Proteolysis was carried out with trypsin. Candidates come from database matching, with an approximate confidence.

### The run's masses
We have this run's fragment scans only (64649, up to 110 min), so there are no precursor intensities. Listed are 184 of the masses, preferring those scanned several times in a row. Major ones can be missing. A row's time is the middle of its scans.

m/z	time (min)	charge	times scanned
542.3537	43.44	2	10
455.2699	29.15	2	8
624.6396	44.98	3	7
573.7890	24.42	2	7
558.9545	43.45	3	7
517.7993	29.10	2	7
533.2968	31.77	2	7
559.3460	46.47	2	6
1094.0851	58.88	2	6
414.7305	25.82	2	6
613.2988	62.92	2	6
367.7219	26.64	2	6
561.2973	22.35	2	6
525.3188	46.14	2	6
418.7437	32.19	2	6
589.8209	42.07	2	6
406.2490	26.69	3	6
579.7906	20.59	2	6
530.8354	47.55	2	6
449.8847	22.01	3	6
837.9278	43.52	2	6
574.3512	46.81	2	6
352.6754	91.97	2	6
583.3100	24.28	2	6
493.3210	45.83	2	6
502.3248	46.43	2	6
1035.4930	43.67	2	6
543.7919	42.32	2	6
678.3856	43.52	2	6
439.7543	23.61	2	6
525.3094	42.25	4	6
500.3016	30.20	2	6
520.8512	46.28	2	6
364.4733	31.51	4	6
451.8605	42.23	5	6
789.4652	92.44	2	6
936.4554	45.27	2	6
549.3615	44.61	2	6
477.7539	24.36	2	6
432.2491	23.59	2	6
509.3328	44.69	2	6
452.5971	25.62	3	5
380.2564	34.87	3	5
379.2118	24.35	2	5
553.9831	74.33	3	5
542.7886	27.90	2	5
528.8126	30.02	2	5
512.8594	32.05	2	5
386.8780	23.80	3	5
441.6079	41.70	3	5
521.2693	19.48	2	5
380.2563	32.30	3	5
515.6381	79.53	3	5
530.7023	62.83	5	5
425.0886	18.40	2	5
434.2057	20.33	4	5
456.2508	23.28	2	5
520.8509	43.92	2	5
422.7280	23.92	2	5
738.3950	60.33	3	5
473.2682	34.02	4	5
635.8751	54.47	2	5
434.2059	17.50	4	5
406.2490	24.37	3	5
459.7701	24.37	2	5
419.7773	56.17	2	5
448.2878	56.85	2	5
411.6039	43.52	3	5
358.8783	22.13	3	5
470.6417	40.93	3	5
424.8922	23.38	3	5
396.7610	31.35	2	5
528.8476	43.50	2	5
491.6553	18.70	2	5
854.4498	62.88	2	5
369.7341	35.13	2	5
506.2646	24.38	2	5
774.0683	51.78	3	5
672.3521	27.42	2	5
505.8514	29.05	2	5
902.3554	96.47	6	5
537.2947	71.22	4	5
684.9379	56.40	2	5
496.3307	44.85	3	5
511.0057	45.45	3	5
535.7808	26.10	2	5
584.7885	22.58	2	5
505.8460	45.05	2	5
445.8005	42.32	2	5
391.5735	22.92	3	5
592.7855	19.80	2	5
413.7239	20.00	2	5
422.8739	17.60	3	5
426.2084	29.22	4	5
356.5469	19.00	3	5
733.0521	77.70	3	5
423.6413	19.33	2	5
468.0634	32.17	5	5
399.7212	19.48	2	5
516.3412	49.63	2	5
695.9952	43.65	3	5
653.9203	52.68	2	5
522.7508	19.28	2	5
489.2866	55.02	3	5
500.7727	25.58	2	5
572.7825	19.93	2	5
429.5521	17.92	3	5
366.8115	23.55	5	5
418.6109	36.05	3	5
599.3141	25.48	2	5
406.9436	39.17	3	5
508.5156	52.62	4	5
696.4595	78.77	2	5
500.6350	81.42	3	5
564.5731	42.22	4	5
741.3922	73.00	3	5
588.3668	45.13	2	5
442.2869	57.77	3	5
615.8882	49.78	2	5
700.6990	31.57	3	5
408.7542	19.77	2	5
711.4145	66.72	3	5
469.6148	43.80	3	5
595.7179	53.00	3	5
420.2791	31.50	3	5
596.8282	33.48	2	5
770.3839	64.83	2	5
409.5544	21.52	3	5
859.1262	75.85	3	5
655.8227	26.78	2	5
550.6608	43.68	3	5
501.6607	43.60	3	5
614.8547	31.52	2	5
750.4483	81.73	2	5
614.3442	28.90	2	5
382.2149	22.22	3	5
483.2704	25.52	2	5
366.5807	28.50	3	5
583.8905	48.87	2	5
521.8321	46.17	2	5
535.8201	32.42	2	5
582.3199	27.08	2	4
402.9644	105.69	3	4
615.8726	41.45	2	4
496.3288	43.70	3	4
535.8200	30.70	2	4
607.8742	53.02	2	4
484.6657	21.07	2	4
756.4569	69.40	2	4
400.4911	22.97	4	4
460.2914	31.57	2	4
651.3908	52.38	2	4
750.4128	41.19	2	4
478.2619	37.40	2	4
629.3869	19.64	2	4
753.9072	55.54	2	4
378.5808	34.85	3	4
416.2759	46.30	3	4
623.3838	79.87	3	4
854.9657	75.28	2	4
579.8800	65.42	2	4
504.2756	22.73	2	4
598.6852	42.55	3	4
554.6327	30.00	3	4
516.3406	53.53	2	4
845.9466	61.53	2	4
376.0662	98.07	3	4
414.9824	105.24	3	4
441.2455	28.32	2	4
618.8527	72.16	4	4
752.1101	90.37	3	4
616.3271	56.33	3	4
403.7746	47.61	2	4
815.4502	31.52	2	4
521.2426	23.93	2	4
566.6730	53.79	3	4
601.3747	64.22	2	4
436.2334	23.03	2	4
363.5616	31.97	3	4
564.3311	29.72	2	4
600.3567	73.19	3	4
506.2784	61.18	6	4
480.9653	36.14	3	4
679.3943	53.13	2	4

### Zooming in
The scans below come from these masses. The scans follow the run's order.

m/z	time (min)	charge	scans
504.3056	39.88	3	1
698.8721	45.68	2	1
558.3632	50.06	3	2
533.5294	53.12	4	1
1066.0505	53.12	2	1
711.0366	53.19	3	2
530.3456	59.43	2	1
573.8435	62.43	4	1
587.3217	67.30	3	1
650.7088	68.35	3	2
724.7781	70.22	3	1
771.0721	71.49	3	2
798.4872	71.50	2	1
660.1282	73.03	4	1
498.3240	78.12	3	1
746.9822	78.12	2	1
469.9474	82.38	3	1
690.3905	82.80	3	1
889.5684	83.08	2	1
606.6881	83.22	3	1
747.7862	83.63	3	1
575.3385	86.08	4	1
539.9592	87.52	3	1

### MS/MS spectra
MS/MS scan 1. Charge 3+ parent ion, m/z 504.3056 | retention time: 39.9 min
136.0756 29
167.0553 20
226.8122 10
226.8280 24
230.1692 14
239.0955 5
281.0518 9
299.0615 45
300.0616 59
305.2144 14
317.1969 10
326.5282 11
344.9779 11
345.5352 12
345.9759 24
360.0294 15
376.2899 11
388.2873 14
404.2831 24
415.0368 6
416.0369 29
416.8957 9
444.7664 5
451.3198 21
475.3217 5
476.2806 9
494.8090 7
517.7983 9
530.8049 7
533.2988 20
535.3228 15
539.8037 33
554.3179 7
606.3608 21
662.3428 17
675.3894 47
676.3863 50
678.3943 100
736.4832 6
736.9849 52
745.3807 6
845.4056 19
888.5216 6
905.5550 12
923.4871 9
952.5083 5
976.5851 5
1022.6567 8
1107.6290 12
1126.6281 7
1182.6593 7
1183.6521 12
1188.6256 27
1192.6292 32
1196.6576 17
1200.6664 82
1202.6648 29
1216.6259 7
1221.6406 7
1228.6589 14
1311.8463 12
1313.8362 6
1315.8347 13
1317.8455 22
Proposed sequence: (+304.21)-VMAPSNRK(+304.21) (fairly high, 90%)
Peak assignments:
* 451.3198 = y1+
* 905.5550 = y5+
* 976.5851 = y6+
* 1107.6290 = y7+
* 554.3179 = y7++
* 404.2831 = b1+
* 535.3228 = b2+
* 606.3608 = b3+
* 530.8049 = b7++
* 888.5216 = y5-NH3+
* 444.7664 = y5-NH3++
* 376.2899 = a1+
* 305.2144 = tag ion

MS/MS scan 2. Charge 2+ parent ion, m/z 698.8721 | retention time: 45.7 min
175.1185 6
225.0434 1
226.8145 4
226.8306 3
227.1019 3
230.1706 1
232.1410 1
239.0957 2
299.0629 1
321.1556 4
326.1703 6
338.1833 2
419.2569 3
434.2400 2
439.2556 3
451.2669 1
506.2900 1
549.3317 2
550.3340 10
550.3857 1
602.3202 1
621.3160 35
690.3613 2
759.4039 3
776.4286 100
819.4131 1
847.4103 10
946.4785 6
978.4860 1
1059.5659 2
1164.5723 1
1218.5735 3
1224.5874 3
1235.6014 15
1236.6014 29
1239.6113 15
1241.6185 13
Proposed sequence: (+304.21)-NSDPEVIYR (high, 99%)
Peak assignments:
* 175.1185 = y1+
* 338.1833 = y2+
* 451.2669 = y3+
* 550.3340 = y4+
* 776.4286 = y6+
* 978.4860 = y8+
* 419.2569 = b1+
* 506.2900 = b2+
* 621.3160 = b3+
* 847.4103 = b5+
* 946.4785 = b6+
* 1059.5659 = b7+
* 321.1556 = y2-NH3+
* 434.2400 = y3-NH3+
* 759.4039 = y6-NH3+
* 819.4131 = a5+
* 690.3613 = p-NH3++
* 227.1019 = internal-PE
* 326.1703 = internal-PEV
* 439.2556 = internal-PEVI
* 602.3202 = internal-PEVIY

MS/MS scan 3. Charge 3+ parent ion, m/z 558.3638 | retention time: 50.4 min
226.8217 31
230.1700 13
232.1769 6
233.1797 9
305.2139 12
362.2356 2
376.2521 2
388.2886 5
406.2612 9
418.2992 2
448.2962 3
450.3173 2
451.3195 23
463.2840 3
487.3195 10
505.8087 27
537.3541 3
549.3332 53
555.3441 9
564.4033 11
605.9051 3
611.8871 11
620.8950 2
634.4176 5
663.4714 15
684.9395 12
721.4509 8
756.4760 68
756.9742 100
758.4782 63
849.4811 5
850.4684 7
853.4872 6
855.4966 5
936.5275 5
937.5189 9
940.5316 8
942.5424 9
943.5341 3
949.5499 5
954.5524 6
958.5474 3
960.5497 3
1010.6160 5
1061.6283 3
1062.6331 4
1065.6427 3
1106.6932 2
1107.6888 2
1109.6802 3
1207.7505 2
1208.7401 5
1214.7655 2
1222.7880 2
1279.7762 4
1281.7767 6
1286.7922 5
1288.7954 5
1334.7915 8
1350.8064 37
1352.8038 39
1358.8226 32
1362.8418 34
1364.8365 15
Proposed sequence: (+304.21)-TGK(+304.21)DVLK(+304.21) (high, 99%)
Peak assignments:
* 451.3195 = y1+
* 564.4033 = y2+
* 663.4714 = y3+
* 605.9051 = y5++
* 634.4176 = y6++
* 406.2612 = b1+
* 463.2840 = b2+
* 448.2962 = b3++
* 1010.6160 = b4+
* 505.8087 = b4++
* 1109.6802 = b5+
* 555.3441 = b5++
* 611.8871 = b6++
* 305.2139 = tag ion

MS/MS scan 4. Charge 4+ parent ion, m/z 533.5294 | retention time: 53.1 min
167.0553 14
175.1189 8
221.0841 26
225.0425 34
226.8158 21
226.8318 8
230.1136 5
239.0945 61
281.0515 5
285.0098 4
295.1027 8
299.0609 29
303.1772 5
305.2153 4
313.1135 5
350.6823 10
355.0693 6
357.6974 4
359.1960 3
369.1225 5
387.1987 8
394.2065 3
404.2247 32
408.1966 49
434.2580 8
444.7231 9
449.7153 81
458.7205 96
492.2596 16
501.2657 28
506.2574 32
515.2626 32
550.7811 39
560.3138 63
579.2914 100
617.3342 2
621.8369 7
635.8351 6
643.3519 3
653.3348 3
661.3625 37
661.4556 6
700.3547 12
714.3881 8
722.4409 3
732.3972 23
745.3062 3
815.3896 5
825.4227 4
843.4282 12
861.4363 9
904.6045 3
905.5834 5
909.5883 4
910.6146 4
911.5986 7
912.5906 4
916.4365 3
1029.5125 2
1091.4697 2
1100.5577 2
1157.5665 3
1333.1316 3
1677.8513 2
Proposed sequence: (+304.21)-EHEDTLAGIEATGVTQR (high, 99%)
Peak assignments:
* 175.1189 = y1+
* 303.1772 = y2+
* 404.2247 = y3+
* 560.3138 = y5+
* 661.3625 = y6+
* 732.3972 = y7+
* 861.4363 = y8+
* 434.2580 = b1+
* 700.3547 = b3+
* 350.6823 = b3++
* 815.3896 = b4+
* 408.1966 = b4++
* 916.4365 = b5+
* 458.7205 = b5++
* 1029.5125 = b6+
* 515.2626 = b6++
* 1100.5577 = b7+
* 550.7811 = b7++
* 1157.5665 = b8+
* 579.2914 = b8++
* 635.8351 = b9++
* 387.1987 = y3-NH3+
* 643.3519 = y6-H2O+
* 714.3881 = y7-H2O+
* 357.6974 = y7-H2O++
* 843.4282 = y8-H2O+
* 449.7153 = b5-H2O++
* 506.2574 = b6-H2O++
* 230.1136 = internal-TQ
* 305.2153 = tag ion

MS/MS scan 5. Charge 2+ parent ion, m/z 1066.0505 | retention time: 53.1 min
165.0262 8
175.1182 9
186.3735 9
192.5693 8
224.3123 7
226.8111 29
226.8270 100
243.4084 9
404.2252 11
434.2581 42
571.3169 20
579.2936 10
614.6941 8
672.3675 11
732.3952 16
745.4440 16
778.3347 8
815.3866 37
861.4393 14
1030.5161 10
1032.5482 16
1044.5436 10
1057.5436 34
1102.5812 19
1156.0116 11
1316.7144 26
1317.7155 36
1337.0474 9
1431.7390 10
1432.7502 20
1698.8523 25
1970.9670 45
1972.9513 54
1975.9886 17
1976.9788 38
Same neutral mass as scan 4, at another charge and at about the same time. The peaks in common include that scan's b1+, b4+, b8++, y1+, y3+, y7+ and y8+.
Proposed sequence: (+304.21)-EHEDTLAGIEATGVTQR (high, 99%)
Peak assignments:
* 175.1182 = y1+
* 404.2252 = y3+
* 732.3952 = y7+
* 861.4393 = y8+
* 1102.5812 = y11+
* 1316.7144 = y13+
* 1431.7390 = y14+
* 434.2581 = b1+
* 571.3169 = b2+
* 815.3866 = b4+
* 579.2936 = b8++
* 672.3675 = a3+
* 1057.5436 = p-NH3++
* 1317.7155 = y13+ 13C

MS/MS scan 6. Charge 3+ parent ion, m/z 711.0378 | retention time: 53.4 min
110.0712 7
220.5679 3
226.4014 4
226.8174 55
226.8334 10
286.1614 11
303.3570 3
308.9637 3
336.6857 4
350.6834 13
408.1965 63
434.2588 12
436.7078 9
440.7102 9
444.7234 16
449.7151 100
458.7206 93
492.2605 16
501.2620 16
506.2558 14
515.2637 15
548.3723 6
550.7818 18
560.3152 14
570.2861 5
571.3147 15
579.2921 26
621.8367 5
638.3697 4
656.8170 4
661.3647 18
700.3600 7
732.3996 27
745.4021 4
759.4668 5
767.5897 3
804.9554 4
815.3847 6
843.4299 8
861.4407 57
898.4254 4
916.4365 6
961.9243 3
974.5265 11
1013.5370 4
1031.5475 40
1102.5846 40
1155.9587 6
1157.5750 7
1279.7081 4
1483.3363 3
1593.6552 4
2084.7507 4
The same neutral mass as scan 4, in a different charge state and at about the same time. The peaks in common include that scan's b6++, b7++, b8+, b8++, y5+, y6+, y7+ and y8+.
Proposed sequence: (+304.21)-EHEDTLAGIEATGVTQR (high, 99%)
Peak assignments:
* 560.3152 = y5+
* 661.3647 = y6+
* 732.3996 = y7+
* 861.4407 = y8+
* 974.5265 = y9+
* 1031.5475 = y10+
* 1102.5846 = y11+
* 434.2588 = b1+
* 571.3147 = b2+
* 286.1614 = b2++
* 700.3600 = b3+
* 350.6834 = b3++
* 815.3847 = b4+
* 408.1965 = b4++
* 916.4365 = b5+
* 458.7206 = b5++
* 515.2637 = b6++
* 550.7818 = b7++
* 1157.5750 = b8+
* 579.2921 = b8++
* 843.4299 = y8-H2O+
* 1013.5370 = y10-H2O+
* 898.4254 = b5-H2O+
* 449.7151 = b5-H2O++
* 506.2558 = b6-H2O++
* 570.2861 = b8-H2O++
* 110.0712 = immonium H

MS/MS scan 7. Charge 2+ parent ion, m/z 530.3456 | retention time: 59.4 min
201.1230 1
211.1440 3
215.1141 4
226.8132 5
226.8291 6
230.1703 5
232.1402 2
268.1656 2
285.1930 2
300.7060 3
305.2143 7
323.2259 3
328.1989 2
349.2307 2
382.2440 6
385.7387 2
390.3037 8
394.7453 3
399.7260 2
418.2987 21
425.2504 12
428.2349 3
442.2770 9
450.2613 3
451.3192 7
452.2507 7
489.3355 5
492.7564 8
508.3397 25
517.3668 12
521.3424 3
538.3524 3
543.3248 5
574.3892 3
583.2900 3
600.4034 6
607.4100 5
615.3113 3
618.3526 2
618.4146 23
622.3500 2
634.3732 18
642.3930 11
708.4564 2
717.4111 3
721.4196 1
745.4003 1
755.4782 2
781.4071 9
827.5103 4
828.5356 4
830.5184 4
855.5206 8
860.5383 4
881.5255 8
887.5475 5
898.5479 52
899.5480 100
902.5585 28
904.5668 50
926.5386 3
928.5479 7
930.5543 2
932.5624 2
Proposed sequence: (+304.21)-IVTPLGR (very low, 25%)
Peak assignments:
* 232.1402 = y2+
* 442.2770 = y4+
* 543.3248 = y5+
* 642.3930 = y6+
* 418.2987 = b1+
* 517.3668 = b2+
* 618.4146 = b3+
* 215.1141 = y2-NH3+
* 328.1989 = y3-NH3+
* 425.2504 = y4-NH3+
* 600.4034 = b3-H2O+
* 390.3037 = a1+
* 521.3424 = p-H2O++
* 268.1656 = internal-PLG
* 305.2143 = tag ion
Apparently also in the isolation window: (+304.21)-LTDM(+15.99)VTVGK(+304.21) (3+), giving y1+ 451.3192, y2+ 508.3397, y3+ 607.4100, b3+ 634.3732, y4+ 708.4564, b4+ 781.4071

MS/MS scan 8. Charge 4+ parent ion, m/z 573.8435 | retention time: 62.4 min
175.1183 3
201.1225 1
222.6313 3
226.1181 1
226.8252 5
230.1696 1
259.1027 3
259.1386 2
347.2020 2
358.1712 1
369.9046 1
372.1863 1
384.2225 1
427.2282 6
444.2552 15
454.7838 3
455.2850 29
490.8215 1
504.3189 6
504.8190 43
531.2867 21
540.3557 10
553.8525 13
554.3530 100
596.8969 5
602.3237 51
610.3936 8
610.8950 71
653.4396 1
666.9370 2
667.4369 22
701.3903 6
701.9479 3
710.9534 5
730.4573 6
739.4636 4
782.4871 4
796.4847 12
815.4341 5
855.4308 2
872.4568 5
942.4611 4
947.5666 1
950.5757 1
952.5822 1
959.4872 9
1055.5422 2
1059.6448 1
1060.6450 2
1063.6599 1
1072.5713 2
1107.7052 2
Proposed sequence: (+304.21)-K(+304.21)GDVVILSGNVASPATR (high, 99%)
Peak assignments:
* 175.1183 = y1+
* 347.2020 = y3+
* 444.2552 = y4+
* 222.6313 = y4++
* 531.2867 = y5+
* 602.3237 = y6+
* 701.3903 = y7+
* 815.4341 = y8+
* 872.4568 = y9+
* 959.4872 = y10+
* 1072.5713 = y11+
* 455.2850 = b3++
* 504.8190 = b4++
* 1107.7052 = b5+
* 554.3530 = b5++
* 610.8950 = b6++
* 667.4369 = b7++
* 710.9534 = b8++
* 739.4636 = b9++
* 796.4847 = b10++
* 259.1386 = y2-NH3+
* 427.2282 = y4-NH3+
* 855.4308 = y9-NH3+
* 942.4611 = y10-NH3+
* 1055.5422 = y11-NH3+
* 701.9479 = b8-H2O++
* 730.4573 = b9-H2O++
* 201.1225 = internal-LS
* 259.1027 = internal-SGN
* 358.1712 = internal-SGNV
* 372.1863 = internal-LSGN

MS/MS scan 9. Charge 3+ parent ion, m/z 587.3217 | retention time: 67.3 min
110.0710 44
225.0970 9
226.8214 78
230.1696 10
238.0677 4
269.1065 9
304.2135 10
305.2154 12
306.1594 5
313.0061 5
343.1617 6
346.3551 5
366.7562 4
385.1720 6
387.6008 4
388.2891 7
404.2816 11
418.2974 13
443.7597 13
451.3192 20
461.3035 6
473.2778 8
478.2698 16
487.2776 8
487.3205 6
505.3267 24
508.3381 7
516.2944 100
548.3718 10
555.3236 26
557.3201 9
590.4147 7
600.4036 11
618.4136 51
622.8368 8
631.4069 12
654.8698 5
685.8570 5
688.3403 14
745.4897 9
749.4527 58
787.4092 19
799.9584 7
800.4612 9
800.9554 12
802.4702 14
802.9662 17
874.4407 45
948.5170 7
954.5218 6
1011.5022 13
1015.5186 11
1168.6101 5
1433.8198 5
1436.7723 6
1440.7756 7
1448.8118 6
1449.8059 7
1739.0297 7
Proposed sequence: (+304.21)-VTLMHSVGDPIMR (high, 99%)
Peak assignments:
* 306.1594 = y2+
* 516.2944 = y4+
* 688.3403 = y6+
* 787.4092 = y7+
* 874.4407 = y8+
* 1011.5022 = y9+
* 404.2816 = b1+
* 505.3267 = b2+
* 618.4136 = b3+
* 749.4527 = b4+
* 443.7597 = b5++
* 487.2776 = b6++
* 622.8368 = b9++
* 487.3205 = b2-H2O+
* 600.4036 = b3-H2O+
* 478.2698 = b6-H2O++
* 1436.7723 = b11-H2O+
* 590.4147 = a3+
* 225.0970 = internal-HS
* 269.1065 = internal-MH
* 110.0710 = immonium H
* 305.2154 = tag ion

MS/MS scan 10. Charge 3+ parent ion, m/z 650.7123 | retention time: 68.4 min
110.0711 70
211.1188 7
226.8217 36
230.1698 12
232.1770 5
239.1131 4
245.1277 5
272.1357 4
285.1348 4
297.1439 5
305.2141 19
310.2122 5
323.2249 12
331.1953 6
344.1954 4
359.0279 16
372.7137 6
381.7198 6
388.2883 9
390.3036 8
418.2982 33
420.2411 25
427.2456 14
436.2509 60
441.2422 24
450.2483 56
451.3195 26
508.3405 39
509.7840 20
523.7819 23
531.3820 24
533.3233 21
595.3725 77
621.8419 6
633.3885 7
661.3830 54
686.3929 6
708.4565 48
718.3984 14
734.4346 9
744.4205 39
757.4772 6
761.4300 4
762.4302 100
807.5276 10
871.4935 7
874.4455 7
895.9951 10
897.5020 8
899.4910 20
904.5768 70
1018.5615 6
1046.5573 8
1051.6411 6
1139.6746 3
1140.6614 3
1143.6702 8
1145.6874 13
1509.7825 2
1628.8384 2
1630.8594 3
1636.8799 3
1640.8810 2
Proposed sequence: (+304.21)-DLQTHFPVISGK(+304.21) (high, 99%)
Peak assignments:
* 451.3195 = y1+
* 508.3405 = y2+
* 595.3725 = y3+
* 708.4565 = y4+
* 807.5276 = y5+
* 904.5768 = y6+
* 1051.6411 = y7+
* 420.2411 = b1+
* 533.3233 = b2+
* 661.3830 = b3+
* 762.4302 = b4+
* 899.4910 = b5+
* 450.2483 = b5++
* 1046.5573 = b6+
* 523.7819 = b6++
* 621.8419 = b8++
* 744.4205 = b4-H2O+
* 441.2422 = b5-H2O++
* 633.3885 = a3+
* 734.4346 = a4+
* 871.4935 = a5+
* 1018.5615 = a6+
* 211.1188 = internal-TH-CO
* 239.1131 = internal-TH
* 245.1277 = internal-FP
* 285.1348 = internal-HF
* 310.2122 = internal-PVI
* 344.1954 = internal-FPV
* 110.0711 = immonium H
* 305.2141 = tag ion

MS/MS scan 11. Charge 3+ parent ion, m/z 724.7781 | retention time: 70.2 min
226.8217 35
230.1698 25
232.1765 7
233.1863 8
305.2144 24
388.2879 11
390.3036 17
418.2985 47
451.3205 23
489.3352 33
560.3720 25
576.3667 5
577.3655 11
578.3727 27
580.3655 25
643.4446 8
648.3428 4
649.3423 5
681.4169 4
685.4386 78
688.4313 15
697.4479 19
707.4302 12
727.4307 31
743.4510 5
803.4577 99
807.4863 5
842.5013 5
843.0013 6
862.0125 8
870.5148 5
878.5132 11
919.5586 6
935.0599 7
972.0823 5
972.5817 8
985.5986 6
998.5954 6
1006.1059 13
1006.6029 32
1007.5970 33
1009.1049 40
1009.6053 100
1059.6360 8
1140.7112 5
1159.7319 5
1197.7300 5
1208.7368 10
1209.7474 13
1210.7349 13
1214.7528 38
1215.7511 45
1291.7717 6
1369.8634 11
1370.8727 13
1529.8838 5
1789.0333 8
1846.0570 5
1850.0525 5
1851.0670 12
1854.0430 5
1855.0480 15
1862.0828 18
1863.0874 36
Proposed sequence: (+304.21)-LAAQDPLK(+304.21)FEK(+304.21) (high, 99%)
Peak assignments:
* 451.3205 = y1+
* 580.3655 = y2+
* 727.4307 = y3+
* 1159.7319 = y4+
* 1369.8634 = y6+
* 685.4386 = y6++
* 842.5013 = y9++
* 418.2985 = b1+
* 489.3352 = b2+
* 560.3720 = b3+
* 688.4313 = b4+
* 803.4577 = b5+
* 390.3036 = a1+
* 643.4446 = internal-PLK(+304.21)
* 919.5586 = internal-PLK(+304.21)FE
* 305.2144 = tag ion
* 843.0013 = y9++ 13C
* 1370.8727 = y6+ 13C

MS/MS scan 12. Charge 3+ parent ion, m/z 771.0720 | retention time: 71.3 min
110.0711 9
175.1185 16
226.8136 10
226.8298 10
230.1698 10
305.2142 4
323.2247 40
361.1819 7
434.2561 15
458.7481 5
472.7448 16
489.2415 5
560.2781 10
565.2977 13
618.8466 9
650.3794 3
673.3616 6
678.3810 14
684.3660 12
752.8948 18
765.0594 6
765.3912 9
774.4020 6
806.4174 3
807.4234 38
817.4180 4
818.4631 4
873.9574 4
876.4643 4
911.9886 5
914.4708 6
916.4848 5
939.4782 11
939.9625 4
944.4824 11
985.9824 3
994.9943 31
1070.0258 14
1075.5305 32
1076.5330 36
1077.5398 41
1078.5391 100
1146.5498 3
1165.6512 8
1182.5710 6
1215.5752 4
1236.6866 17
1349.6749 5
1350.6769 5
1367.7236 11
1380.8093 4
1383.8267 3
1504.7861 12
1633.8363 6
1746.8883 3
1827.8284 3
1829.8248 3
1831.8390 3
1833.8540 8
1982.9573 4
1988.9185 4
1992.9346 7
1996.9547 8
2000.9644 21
Proposed sequence: (+304.21)-Q(+0.98)MAAVAFASVARQDAENAR (very low, 25%); (+304.21)-QMAAVAFASVARQDAENAR isolated at M+1 (very low, 5%)
Either deamidation, or the instrument picked a heavier isotope.
Peak assignments, taking the likeliest candidate:
* 175.1185 = y1+
* 489.2415 = y4+
* 560.2781 = y5+
* 1746.8883 = y17+
* 873.9574 = y17++
* 939.4782 = y18++
* 434.2561 = b1+
* 565.2977 = b2+
* 876.4643 = b14++
* 911.9886 = b15++
* 765.0594 = p-H2O+++
* 765.3912 = p-NH3+++
* 305.2142 = tag ion

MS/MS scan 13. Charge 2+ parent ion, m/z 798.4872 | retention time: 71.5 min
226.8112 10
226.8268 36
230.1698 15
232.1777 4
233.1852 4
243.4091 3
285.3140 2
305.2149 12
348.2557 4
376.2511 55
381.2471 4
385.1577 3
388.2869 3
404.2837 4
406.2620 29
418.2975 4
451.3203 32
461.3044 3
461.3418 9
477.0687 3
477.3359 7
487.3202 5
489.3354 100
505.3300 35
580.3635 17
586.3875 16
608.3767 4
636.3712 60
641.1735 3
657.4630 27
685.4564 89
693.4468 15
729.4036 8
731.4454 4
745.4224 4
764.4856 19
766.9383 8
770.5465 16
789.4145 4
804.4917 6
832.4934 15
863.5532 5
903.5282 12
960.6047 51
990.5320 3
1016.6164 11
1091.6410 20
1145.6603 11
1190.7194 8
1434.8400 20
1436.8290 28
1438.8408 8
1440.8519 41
Proposed sequence: (+304.21)-TVMPVALEK(+304.21) (high, 99%)
Peak assignments:
* 451.3203 = y1+
* 580.3635 = y2+
* 693.4468 = y3+
* 764.4856 = y4+
* 863.5532 = y5+
* 960.6047 = y6+
* 1091.6410 = y7+
* 1190.7194 = y8+
* 406.2620 = b1+
* 505.3300 = b2+
* 636.3712 = b3+
* 832.4934 = b5+
* 903.5282 = b6+
* 1016.6164 = b7+
* 1145.6603 = b8+
* 487.3202 = b2-H2O+
* 477.3359 = a2+
* 608.3767 = a3+
* 381.2471 = internal-PVAL
* 305.2149 = tag ion

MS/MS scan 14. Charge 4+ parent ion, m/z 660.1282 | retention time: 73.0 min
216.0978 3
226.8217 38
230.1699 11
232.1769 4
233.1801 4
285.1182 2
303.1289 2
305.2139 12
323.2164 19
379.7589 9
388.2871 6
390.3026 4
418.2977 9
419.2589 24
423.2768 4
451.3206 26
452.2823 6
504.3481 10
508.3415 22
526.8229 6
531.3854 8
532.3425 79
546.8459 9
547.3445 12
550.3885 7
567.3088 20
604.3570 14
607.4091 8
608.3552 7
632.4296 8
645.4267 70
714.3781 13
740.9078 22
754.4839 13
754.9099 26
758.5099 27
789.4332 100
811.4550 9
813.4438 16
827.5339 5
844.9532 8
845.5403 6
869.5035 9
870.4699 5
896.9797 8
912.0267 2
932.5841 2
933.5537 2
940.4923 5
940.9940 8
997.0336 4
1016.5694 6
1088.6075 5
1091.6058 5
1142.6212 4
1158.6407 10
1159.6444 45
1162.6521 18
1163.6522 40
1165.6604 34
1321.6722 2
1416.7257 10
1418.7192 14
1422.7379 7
Proposed sequence: (+304.21)-NIILSSQPGTDDRVTWVK(+304.21) (high, 99%)
Peak assignments:
* 451.3206 = y1+
* 550.3885 = y2+
* 546.8459 = y6++
* 604.3570 = y7++
* 740.9078 = y10++
* 789.4332 = y11++
* 896.9797 = y13++
* 940.4923 = y14++
* 997.0336 = y15++
* 419.2589 = b1+
* 532.3425 = b2+
* 645.4267 = b3+
* 758.5099 = b4+
* 845.5403 = b5+
* 932.5841 = b6+
* 844.9532 = y12-NH3++
* 827.5339 = b5-H2O+
* 504.3481 = a2+
* 216.0978 = internal-SQ
* 285.1182 = internal-SSQ-H2O
* 303.1289 = internal-SSQ
* 305.2139 = tag ion
* 547.3445 = y6++ 13C
* 940.9940 = y14++ 13C

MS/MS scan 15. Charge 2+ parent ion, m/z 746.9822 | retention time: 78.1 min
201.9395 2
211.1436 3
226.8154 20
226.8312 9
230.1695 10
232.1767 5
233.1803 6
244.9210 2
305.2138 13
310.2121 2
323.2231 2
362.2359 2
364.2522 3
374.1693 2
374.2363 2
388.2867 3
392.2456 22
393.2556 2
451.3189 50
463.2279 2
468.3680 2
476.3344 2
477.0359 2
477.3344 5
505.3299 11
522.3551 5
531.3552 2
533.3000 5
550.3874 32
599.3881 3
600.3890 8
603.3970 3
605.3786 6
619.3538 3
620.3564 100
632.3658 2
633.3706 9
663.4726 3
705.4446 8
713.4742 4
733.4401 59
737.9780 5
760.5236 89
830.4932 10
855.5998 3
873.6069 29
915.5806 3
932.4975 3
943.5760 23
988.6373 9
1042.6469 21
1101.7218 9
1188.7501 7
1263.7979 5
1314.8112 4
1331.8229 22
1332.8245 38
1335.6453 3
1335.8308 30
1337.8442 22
Proposed sequence: (+304.21)-SIDLPIVK(+304.21) (high, 99%)
Peak assignments:
* 451.3189 = y1+
* 550.3874 = y2+
* 663.4726 = y3+
* 760.5236 = y4+
* 873.6069 = y5+
* 988.6373 = y6+
* 1101.7218 = y7+
* 392.2456 = b1+
* 505.3299 = b2+
* 620.3564 = b3+
* 733.4401 = b4+
* 830.4932 = b5+
* 943.5760 = b6+
* 1042.6469 = b7+
* 364.2522 = a1+
* 477.3344 = a2+
* 705.4446 = a4+
* 915.5806 = a6+
* 737.9780 = p-H2O++
* 211.1436 = internal-LP
* 310.2121 = internal-PIV
* 305.2138 = tag ion

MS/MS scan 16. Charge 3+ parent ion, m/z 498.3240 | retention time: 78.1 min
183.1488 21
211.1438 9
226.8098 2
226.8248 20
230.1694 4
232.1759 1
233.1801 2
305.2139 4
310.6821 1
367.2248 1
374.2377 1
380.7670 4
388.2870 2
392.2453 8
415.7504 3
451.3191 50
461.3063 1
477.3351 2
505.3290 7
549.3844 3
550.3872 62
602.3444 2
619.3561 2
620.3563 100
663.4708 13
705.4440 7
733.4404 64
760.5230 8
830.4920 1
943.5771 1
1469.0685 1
The same neutral mass as scan 15, in a different charge state and at about the same time. Recurring here: scan 15's b3+, b4+, b5+, b6+, y1+, y2+, y3+ and y4+.
Proposed sequence: (+304.21)-SIDLPIVK(+304.21) (high, 99%)
Peak assignments:
* 451.3191 = y1+
* 550.3872 = y2+
* 663.4708 = y3+
* 760.5230 = y4+
* 380.7670 = y4++
* 392.2453 = b1+
* 505.3290 = b2+
* 620.3563 = b3+
* 733.4404 = b4+
* 830.4920 = b5+
* 943.5771 = b6+
* 602.3444 = b3-H2O+
* 477.3351 = a2+
* 705.4440 = a4+
* 183.1488 = internal-LP-CO
* 211.1438 = internal-LP
* 305.2139 = tag ion

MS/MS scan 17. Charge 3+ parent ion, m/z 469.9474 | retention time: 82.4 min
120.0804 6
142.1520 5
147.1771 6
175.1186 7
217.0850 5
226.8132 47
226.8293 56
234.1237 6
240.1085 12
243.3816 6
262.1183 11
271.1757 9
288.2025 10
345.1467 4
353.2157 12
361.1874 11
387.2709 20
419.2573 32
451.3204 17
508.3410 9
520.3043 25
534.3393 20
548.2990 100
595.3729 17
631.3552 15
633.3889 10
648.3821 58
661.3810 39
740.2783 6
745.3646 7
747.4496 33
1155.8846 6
Proposed sequence: (+304.21)-NEIVNFVLR (high, 99%)
Peak assignments:
* 175.1186 = y1+
* 288.2025 = y2+
* 387.2709 = y3+
* 534.3393 = y4+
* 648.3821 = y5+
* 747.4496 = y6+
* 419.2573 = b1+
* 548.2990 = b2+
* 661.3810 = b3+
* 271.1757 = y2-NH3+
* 631.3552 = y5-NH3+
* 520.3043 = a2+
* 633.3889 = a3+
* 234.1237 = internal-NF-CO
* 262.1183 = internal-NF
* 361.1874 = internal-VNF
* 120.0804 = immonium F

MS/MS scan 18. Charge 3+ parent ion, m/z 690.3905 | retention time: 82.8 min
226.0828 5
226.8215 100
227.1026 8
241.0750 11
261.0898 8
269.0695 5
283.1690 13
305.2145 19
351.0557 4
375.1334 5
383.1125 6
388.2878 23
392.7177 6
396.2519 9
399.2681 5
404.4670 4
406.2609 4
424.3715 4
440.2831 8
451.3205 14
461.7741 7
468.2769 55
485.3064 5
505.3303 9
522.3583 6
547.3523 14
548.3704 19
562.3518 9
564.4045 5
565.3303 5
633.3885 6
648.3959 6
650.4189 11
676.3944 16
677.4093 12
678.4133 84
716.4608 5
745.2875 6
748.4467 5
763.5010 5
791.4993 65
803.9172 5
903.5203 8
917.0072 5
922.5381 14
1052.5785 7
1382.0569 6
Proposed sequence: (+304.21)-YPLIMENLNK(+304.21)EP (high, 99%)
Peak assignments:
* 677.4093 = y3+
* 468.2769 = b1+
* 565.3303 = b2+
* 678.4133 = b3+
* 791.4993 = b4+
* 922.5381 = b5+
* 227.1026 = y2-H2O+
* 440.2831 = a1+
* 650.4189 = a3+
* 763.5010 = a4+
* 375.1334 = internal-MEN
* 676.3944 = internal-NK(+304.21)E
* 305.2145 = tag ion

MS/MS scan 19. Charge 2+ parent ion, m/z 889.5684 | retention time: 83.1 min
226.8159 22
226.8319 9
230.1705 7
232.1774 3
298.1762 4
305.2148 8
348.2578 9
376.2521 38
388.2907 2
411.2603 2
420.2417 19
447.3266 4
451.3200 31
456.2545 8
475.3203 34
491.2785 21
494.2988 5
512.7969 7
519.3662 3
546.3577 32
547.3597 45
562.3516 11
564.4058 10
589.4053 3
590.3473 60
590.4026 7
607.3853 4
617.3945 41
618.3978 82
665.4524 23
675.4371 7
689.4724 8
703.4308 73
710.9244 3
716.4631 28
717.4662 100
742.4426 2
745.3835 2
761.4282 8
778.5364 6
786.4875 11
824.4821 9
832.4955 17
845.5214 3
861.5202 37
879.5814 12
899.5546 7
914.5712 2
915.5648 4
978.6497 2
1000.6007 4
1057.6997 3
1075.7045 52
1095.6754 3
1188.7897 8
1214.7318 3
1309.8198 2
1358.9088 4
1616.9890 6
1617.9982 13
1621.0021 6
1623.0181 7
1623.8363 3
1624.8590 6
Proposed sequence: (+304.21)-DAVIPVTITIK(+304.21) (high, 99%)
Peak assignments:
* 451.3200 = y1+
* 564.4058 = y2+
* 665.4524 = y3+
* 778.5364 = y4+
* 879.5814 = y5+
* 978.6497 = y6+
* 1075.7045 = y7+
* 1188.7897 = y8+
* 420.2417 = b1+
* 491.2785 = b2+
* 590.3473 = b3+
* 703.4308 = b4+
* 899.5546 = b6+
* 1000.6007 = b7+
* 1214.7318 = b9+
* 1057.6997 = y7-H2O+
* 1095.6754 = b8-H2O+
* 562.3516 = a3+
* 675.4371 = a4+
* 298.1762 = internal-PVT
* 411.2603 = internal-IPVT
* 305.2148 = tag ion

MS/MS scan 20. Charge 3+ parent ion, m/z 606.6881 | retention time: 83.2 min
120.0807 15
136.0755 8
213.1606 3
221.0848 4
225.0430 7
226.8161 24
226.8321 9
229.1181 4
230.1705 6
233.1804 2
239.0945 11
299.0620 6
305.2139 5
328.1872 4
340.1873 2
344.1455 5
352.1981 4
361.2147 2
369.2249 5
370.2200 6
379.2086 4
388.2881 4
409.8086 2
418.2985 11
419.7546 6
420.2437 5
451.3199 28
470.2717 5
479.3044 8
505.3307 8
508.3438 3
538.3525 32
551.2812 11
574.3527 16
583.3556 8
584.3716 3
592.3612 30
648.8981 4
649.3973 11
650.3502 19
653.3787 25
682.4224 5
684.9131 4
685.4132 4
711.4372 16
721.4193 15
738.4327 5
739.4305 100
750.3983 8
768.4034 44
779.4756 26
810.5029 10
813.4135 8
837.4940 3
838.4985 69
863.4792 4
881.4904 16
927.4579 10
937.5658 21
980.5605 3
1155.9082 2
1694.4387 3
Proposed sequence: (+304.21)-LSSFVVLDDSK(+304.21) (high, 99%)
Peak assignments:
* 451.3199 = y1+
* 538.3525 = y2+
* 653.3787 = y3+
* 768.4034 = y4+
* 881.4904 = y5+
* 980.5605 = y6+
* 418.2985 = b1+
* 505.3307 = b2+
* 592.3612 = b3+
* 739.4305 = b4+
* 838.4985 = b5+
* 937.5658 = b6+
* 750.3983 = y4-H2O+
* 863.4792 = y5-H2O+
* 574.3527 = b3-H2O+
* 721.4193 = b4-H2O+
* 711.4372 = a4+
* 810.5029 = a5+
* 213.1606 = internal-VL
* 229.1181 = internal-LD
* 328.1872 = internal-VLD
* 344.1455 = internal-LDD
* 120.0807 = immonium F
* 305.2139 = tag ion

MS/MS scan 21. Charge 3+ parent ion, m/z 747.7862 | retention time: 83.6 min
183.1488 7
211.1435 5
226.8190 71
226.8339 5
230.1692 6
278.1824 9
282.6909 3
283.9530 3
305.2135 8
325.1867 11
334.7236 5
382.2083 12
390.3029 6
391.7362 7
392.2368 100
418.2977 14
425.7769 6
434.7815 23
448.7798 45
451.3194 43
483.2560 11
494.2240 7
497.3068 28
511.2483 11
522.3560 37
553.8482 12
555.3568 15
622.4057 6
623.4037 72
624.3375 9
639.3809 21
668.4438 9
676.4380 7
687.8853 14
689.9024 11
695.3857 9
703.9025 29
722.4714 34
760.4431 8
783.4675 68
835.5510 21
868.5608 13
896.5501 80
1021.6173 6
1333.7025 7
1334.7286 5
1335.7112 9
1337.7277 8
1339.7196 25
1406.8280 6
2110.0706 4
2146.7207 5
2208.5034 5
Proposed sequence: (+304.21)-LHLDIPLNGELVTAK(+304.21) (high, 99%)
Peak assignments:
* 451.3194 = y1+
* 522.3560 = y2+
* 623.4037 = y3+
* 722.4714 = y4+
* 835.5510 = y5+
* 1021.6173 = y7+
* 418.2977 = b1+
* 555.3568 = b2+
* 278.1824 = b2++
* 668.4438 = b3+
* 334.7236 = b3++
* 783.4675 = b4+
* 392.2368 = b4++
* 896.5501 = b5+
* 448.7798 = b5++
* 497.3068 = b6++
* 553.8482 = b7++
* 639.3809 = b9++
* 703.9025 = b10++
* 760.4431 = b11++
* 695.3857 = b10-NH3++
* 390.3029 = a1+
* 868.5608 = a5+
* 183.1488 = internal-IP-CO
* 211.1435 = internal-IP
* 325.1867 = internal-PLN
* 382.2083 = internal-PLNG
* 511.2483 = internal-PLNGE
* 624.3375 = internal-PLNGEL
* 305.2135 = tag ion

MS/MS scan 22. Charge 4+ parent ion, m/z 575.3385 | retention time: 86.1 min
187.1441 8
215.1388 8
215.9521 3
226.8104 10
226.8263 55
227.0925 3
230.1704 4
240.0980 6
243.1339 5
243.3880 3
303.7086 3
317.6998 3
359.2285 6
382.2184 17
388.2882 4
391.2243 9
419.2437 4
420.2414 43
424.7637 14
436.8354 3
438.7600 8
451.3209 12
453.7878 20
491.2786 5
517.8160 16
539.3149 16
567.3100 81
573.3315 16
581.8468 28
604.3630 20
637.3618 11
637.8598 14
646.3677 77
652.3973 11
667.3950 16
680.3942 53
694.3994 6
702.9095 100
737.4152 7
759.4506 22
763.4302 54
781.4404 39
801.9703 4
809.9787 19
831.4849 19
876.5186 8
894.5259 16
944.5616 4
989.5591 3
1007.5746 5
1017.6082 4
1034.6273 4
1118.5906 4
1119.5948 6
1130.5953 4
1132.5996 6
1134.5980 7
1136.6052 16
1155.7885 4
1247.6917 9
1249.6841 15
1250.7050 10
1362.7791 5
Proposed sequence: (+304.21)-DFLTLLEQQGELK(+304.21)R (high, 99%)
Peak assignments:
* 453.7878 = y5++
* 1034.6273 = y6+
* 517.8160 = y6++
* 581.8468 = y7++
* 646.3677 = y8++
* 702.9095 = y9++
* 759.4506 = y10++
* 809.9787 = y11++
* 420.2414 = b1+
* 567.3100 = b2+
* 680.3942 = b3+
* 781.4404 = b4+
* 894.5259 = b5+
* 1017.6082 = y6-NH3+
* 573.3315 = y7-NH3++
* 637.3618 = y8-H2O++
* 637.8598 = y8-NH3++
* 694.3994 = y9-NH3++
* 763.4302 = b4-H2O+
* 876.5186 = b5-H2O+
* 1247.6917 = b8-NH3+
* 539.3149 = a2+
* 652.3973 = a3+
* 187.1441 = internal-LT-CO
* 215.1388 = internal-LT
* 243.1339 = internal-LE

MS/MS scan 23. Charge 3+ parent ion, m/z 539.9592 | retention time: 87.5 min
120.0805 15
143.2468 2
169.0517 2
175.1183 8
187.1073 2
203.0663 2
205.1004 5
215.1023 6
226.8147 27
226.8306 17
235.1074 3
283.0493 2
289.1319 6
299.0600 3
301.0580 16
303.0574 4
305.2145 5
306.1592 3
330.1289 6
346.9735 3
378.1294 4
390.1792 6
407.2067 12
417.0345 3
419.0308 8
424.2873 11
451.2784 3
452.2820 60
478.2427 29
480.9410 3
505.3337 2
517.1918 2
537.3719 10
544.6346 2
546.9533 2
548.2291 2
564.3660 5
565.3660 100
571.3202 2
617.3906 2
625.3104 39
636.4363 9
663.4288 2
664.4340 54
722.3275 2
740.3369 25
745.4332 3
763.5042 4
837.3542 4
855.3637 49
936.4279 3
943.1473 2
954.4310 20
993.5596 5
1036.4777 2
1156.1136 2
Proposed sequence: (+304.21)-FLVVDDFATMR (high, 99%)
Peak assignments:
* 175.1183 = y1+
* 306.1592 = y2+
* 407.2067 = y3+
* 478.2427 = y4+
* 625.3104 = y5+
* 740.3369 = y6+
* 855.3637 = y7+
* 954.4310 = y8+
* 452.2820 = b1+
* 565.3660 = b2+
* 664.4340 = b3+
* 763.5042 = b4+
* 993.5596 = b6+
* 289.1319 = y2-NH3+
* 390.1792 = y3-NH3+
* 722.3275 = y6-H2O+
* 837.3542 = y7-H2O+
* 936.4279 = y8-H2O+
* 1036.4777 = y9-NH3+
* 424.2873 = a1+
* 537.3719 = a2+
* 636.4363 = a3+
* 187.1073 = internal-VD-CO
* 215.1023 = internal-VD
* 330.1289 = internal-VDD
* 378.1294 = internal-DDF
* 120.0805 = immonium F
* 305.2145 = tag ion

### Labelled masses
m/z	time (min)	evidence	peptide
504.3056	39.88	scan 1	(+304.21)-VMAPSNRK(+304.21)
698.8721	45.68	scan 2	(+304.21)-NSDPEVIYR
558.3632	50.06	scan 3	(+304.21)-TGK(+304.21)DVLK(+304.21)
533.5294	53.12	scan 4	(+304.21)-EHEDTLAGIEATGVTQR
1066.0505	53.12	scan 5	(+304.21)-EHEDTLAGIEATGVTQR
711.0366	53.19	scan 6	(+304.21)-EHEDTLAGIEATGVTQR
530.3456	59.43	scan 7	(+304.21)-IVTPLGR (only a guess)
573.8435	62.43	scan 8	(+304.21)-K(+304.21)GDVVILSGNVASPATR
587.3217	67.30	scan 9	(+304.21)-VTLMHSVGDPIMR
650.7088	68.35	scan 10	(+304.21)-DLQTHFPVISGK(+304.21)
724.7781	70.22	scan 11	(+304.21)-LAAQDPLK(+304.21)FEK(+304.21)
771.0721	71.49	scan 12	(+304.21)-Q(+0.98)MAAVAFASVARQDAENAR (only a guess)
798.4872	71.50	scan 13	(+304.21)-TVMPVALEK(+304.21)
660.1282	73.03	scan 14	(+304.21)-NIILSSQPGTDDRVTWVK(+304.21)
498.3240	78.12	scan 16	(+304.21)-SIDLPIVK(+304.21)
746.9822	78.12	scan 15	(+304.21)-SIDLPIVK(+304.21)
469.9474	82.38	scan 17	(+304.21)-NEIVNFVLR
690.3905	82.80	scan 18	(+304.21)-YPLIMENLNK(+304.21)EP
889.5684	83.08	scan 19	(+304.21)-DAVIPVTITIK(+304.21)
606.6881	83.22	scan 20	(+304.21)-LSSFVVLDDSK(+304.21)
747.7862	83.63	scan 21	(+304.21)-LHLDIPLNGELVTAK(+304.21)
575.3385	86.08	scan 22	(+304.21)-DFLTLLEQQGELK(+304.21)R
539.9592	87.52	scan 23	(+304.21)-FLVVDDFATMR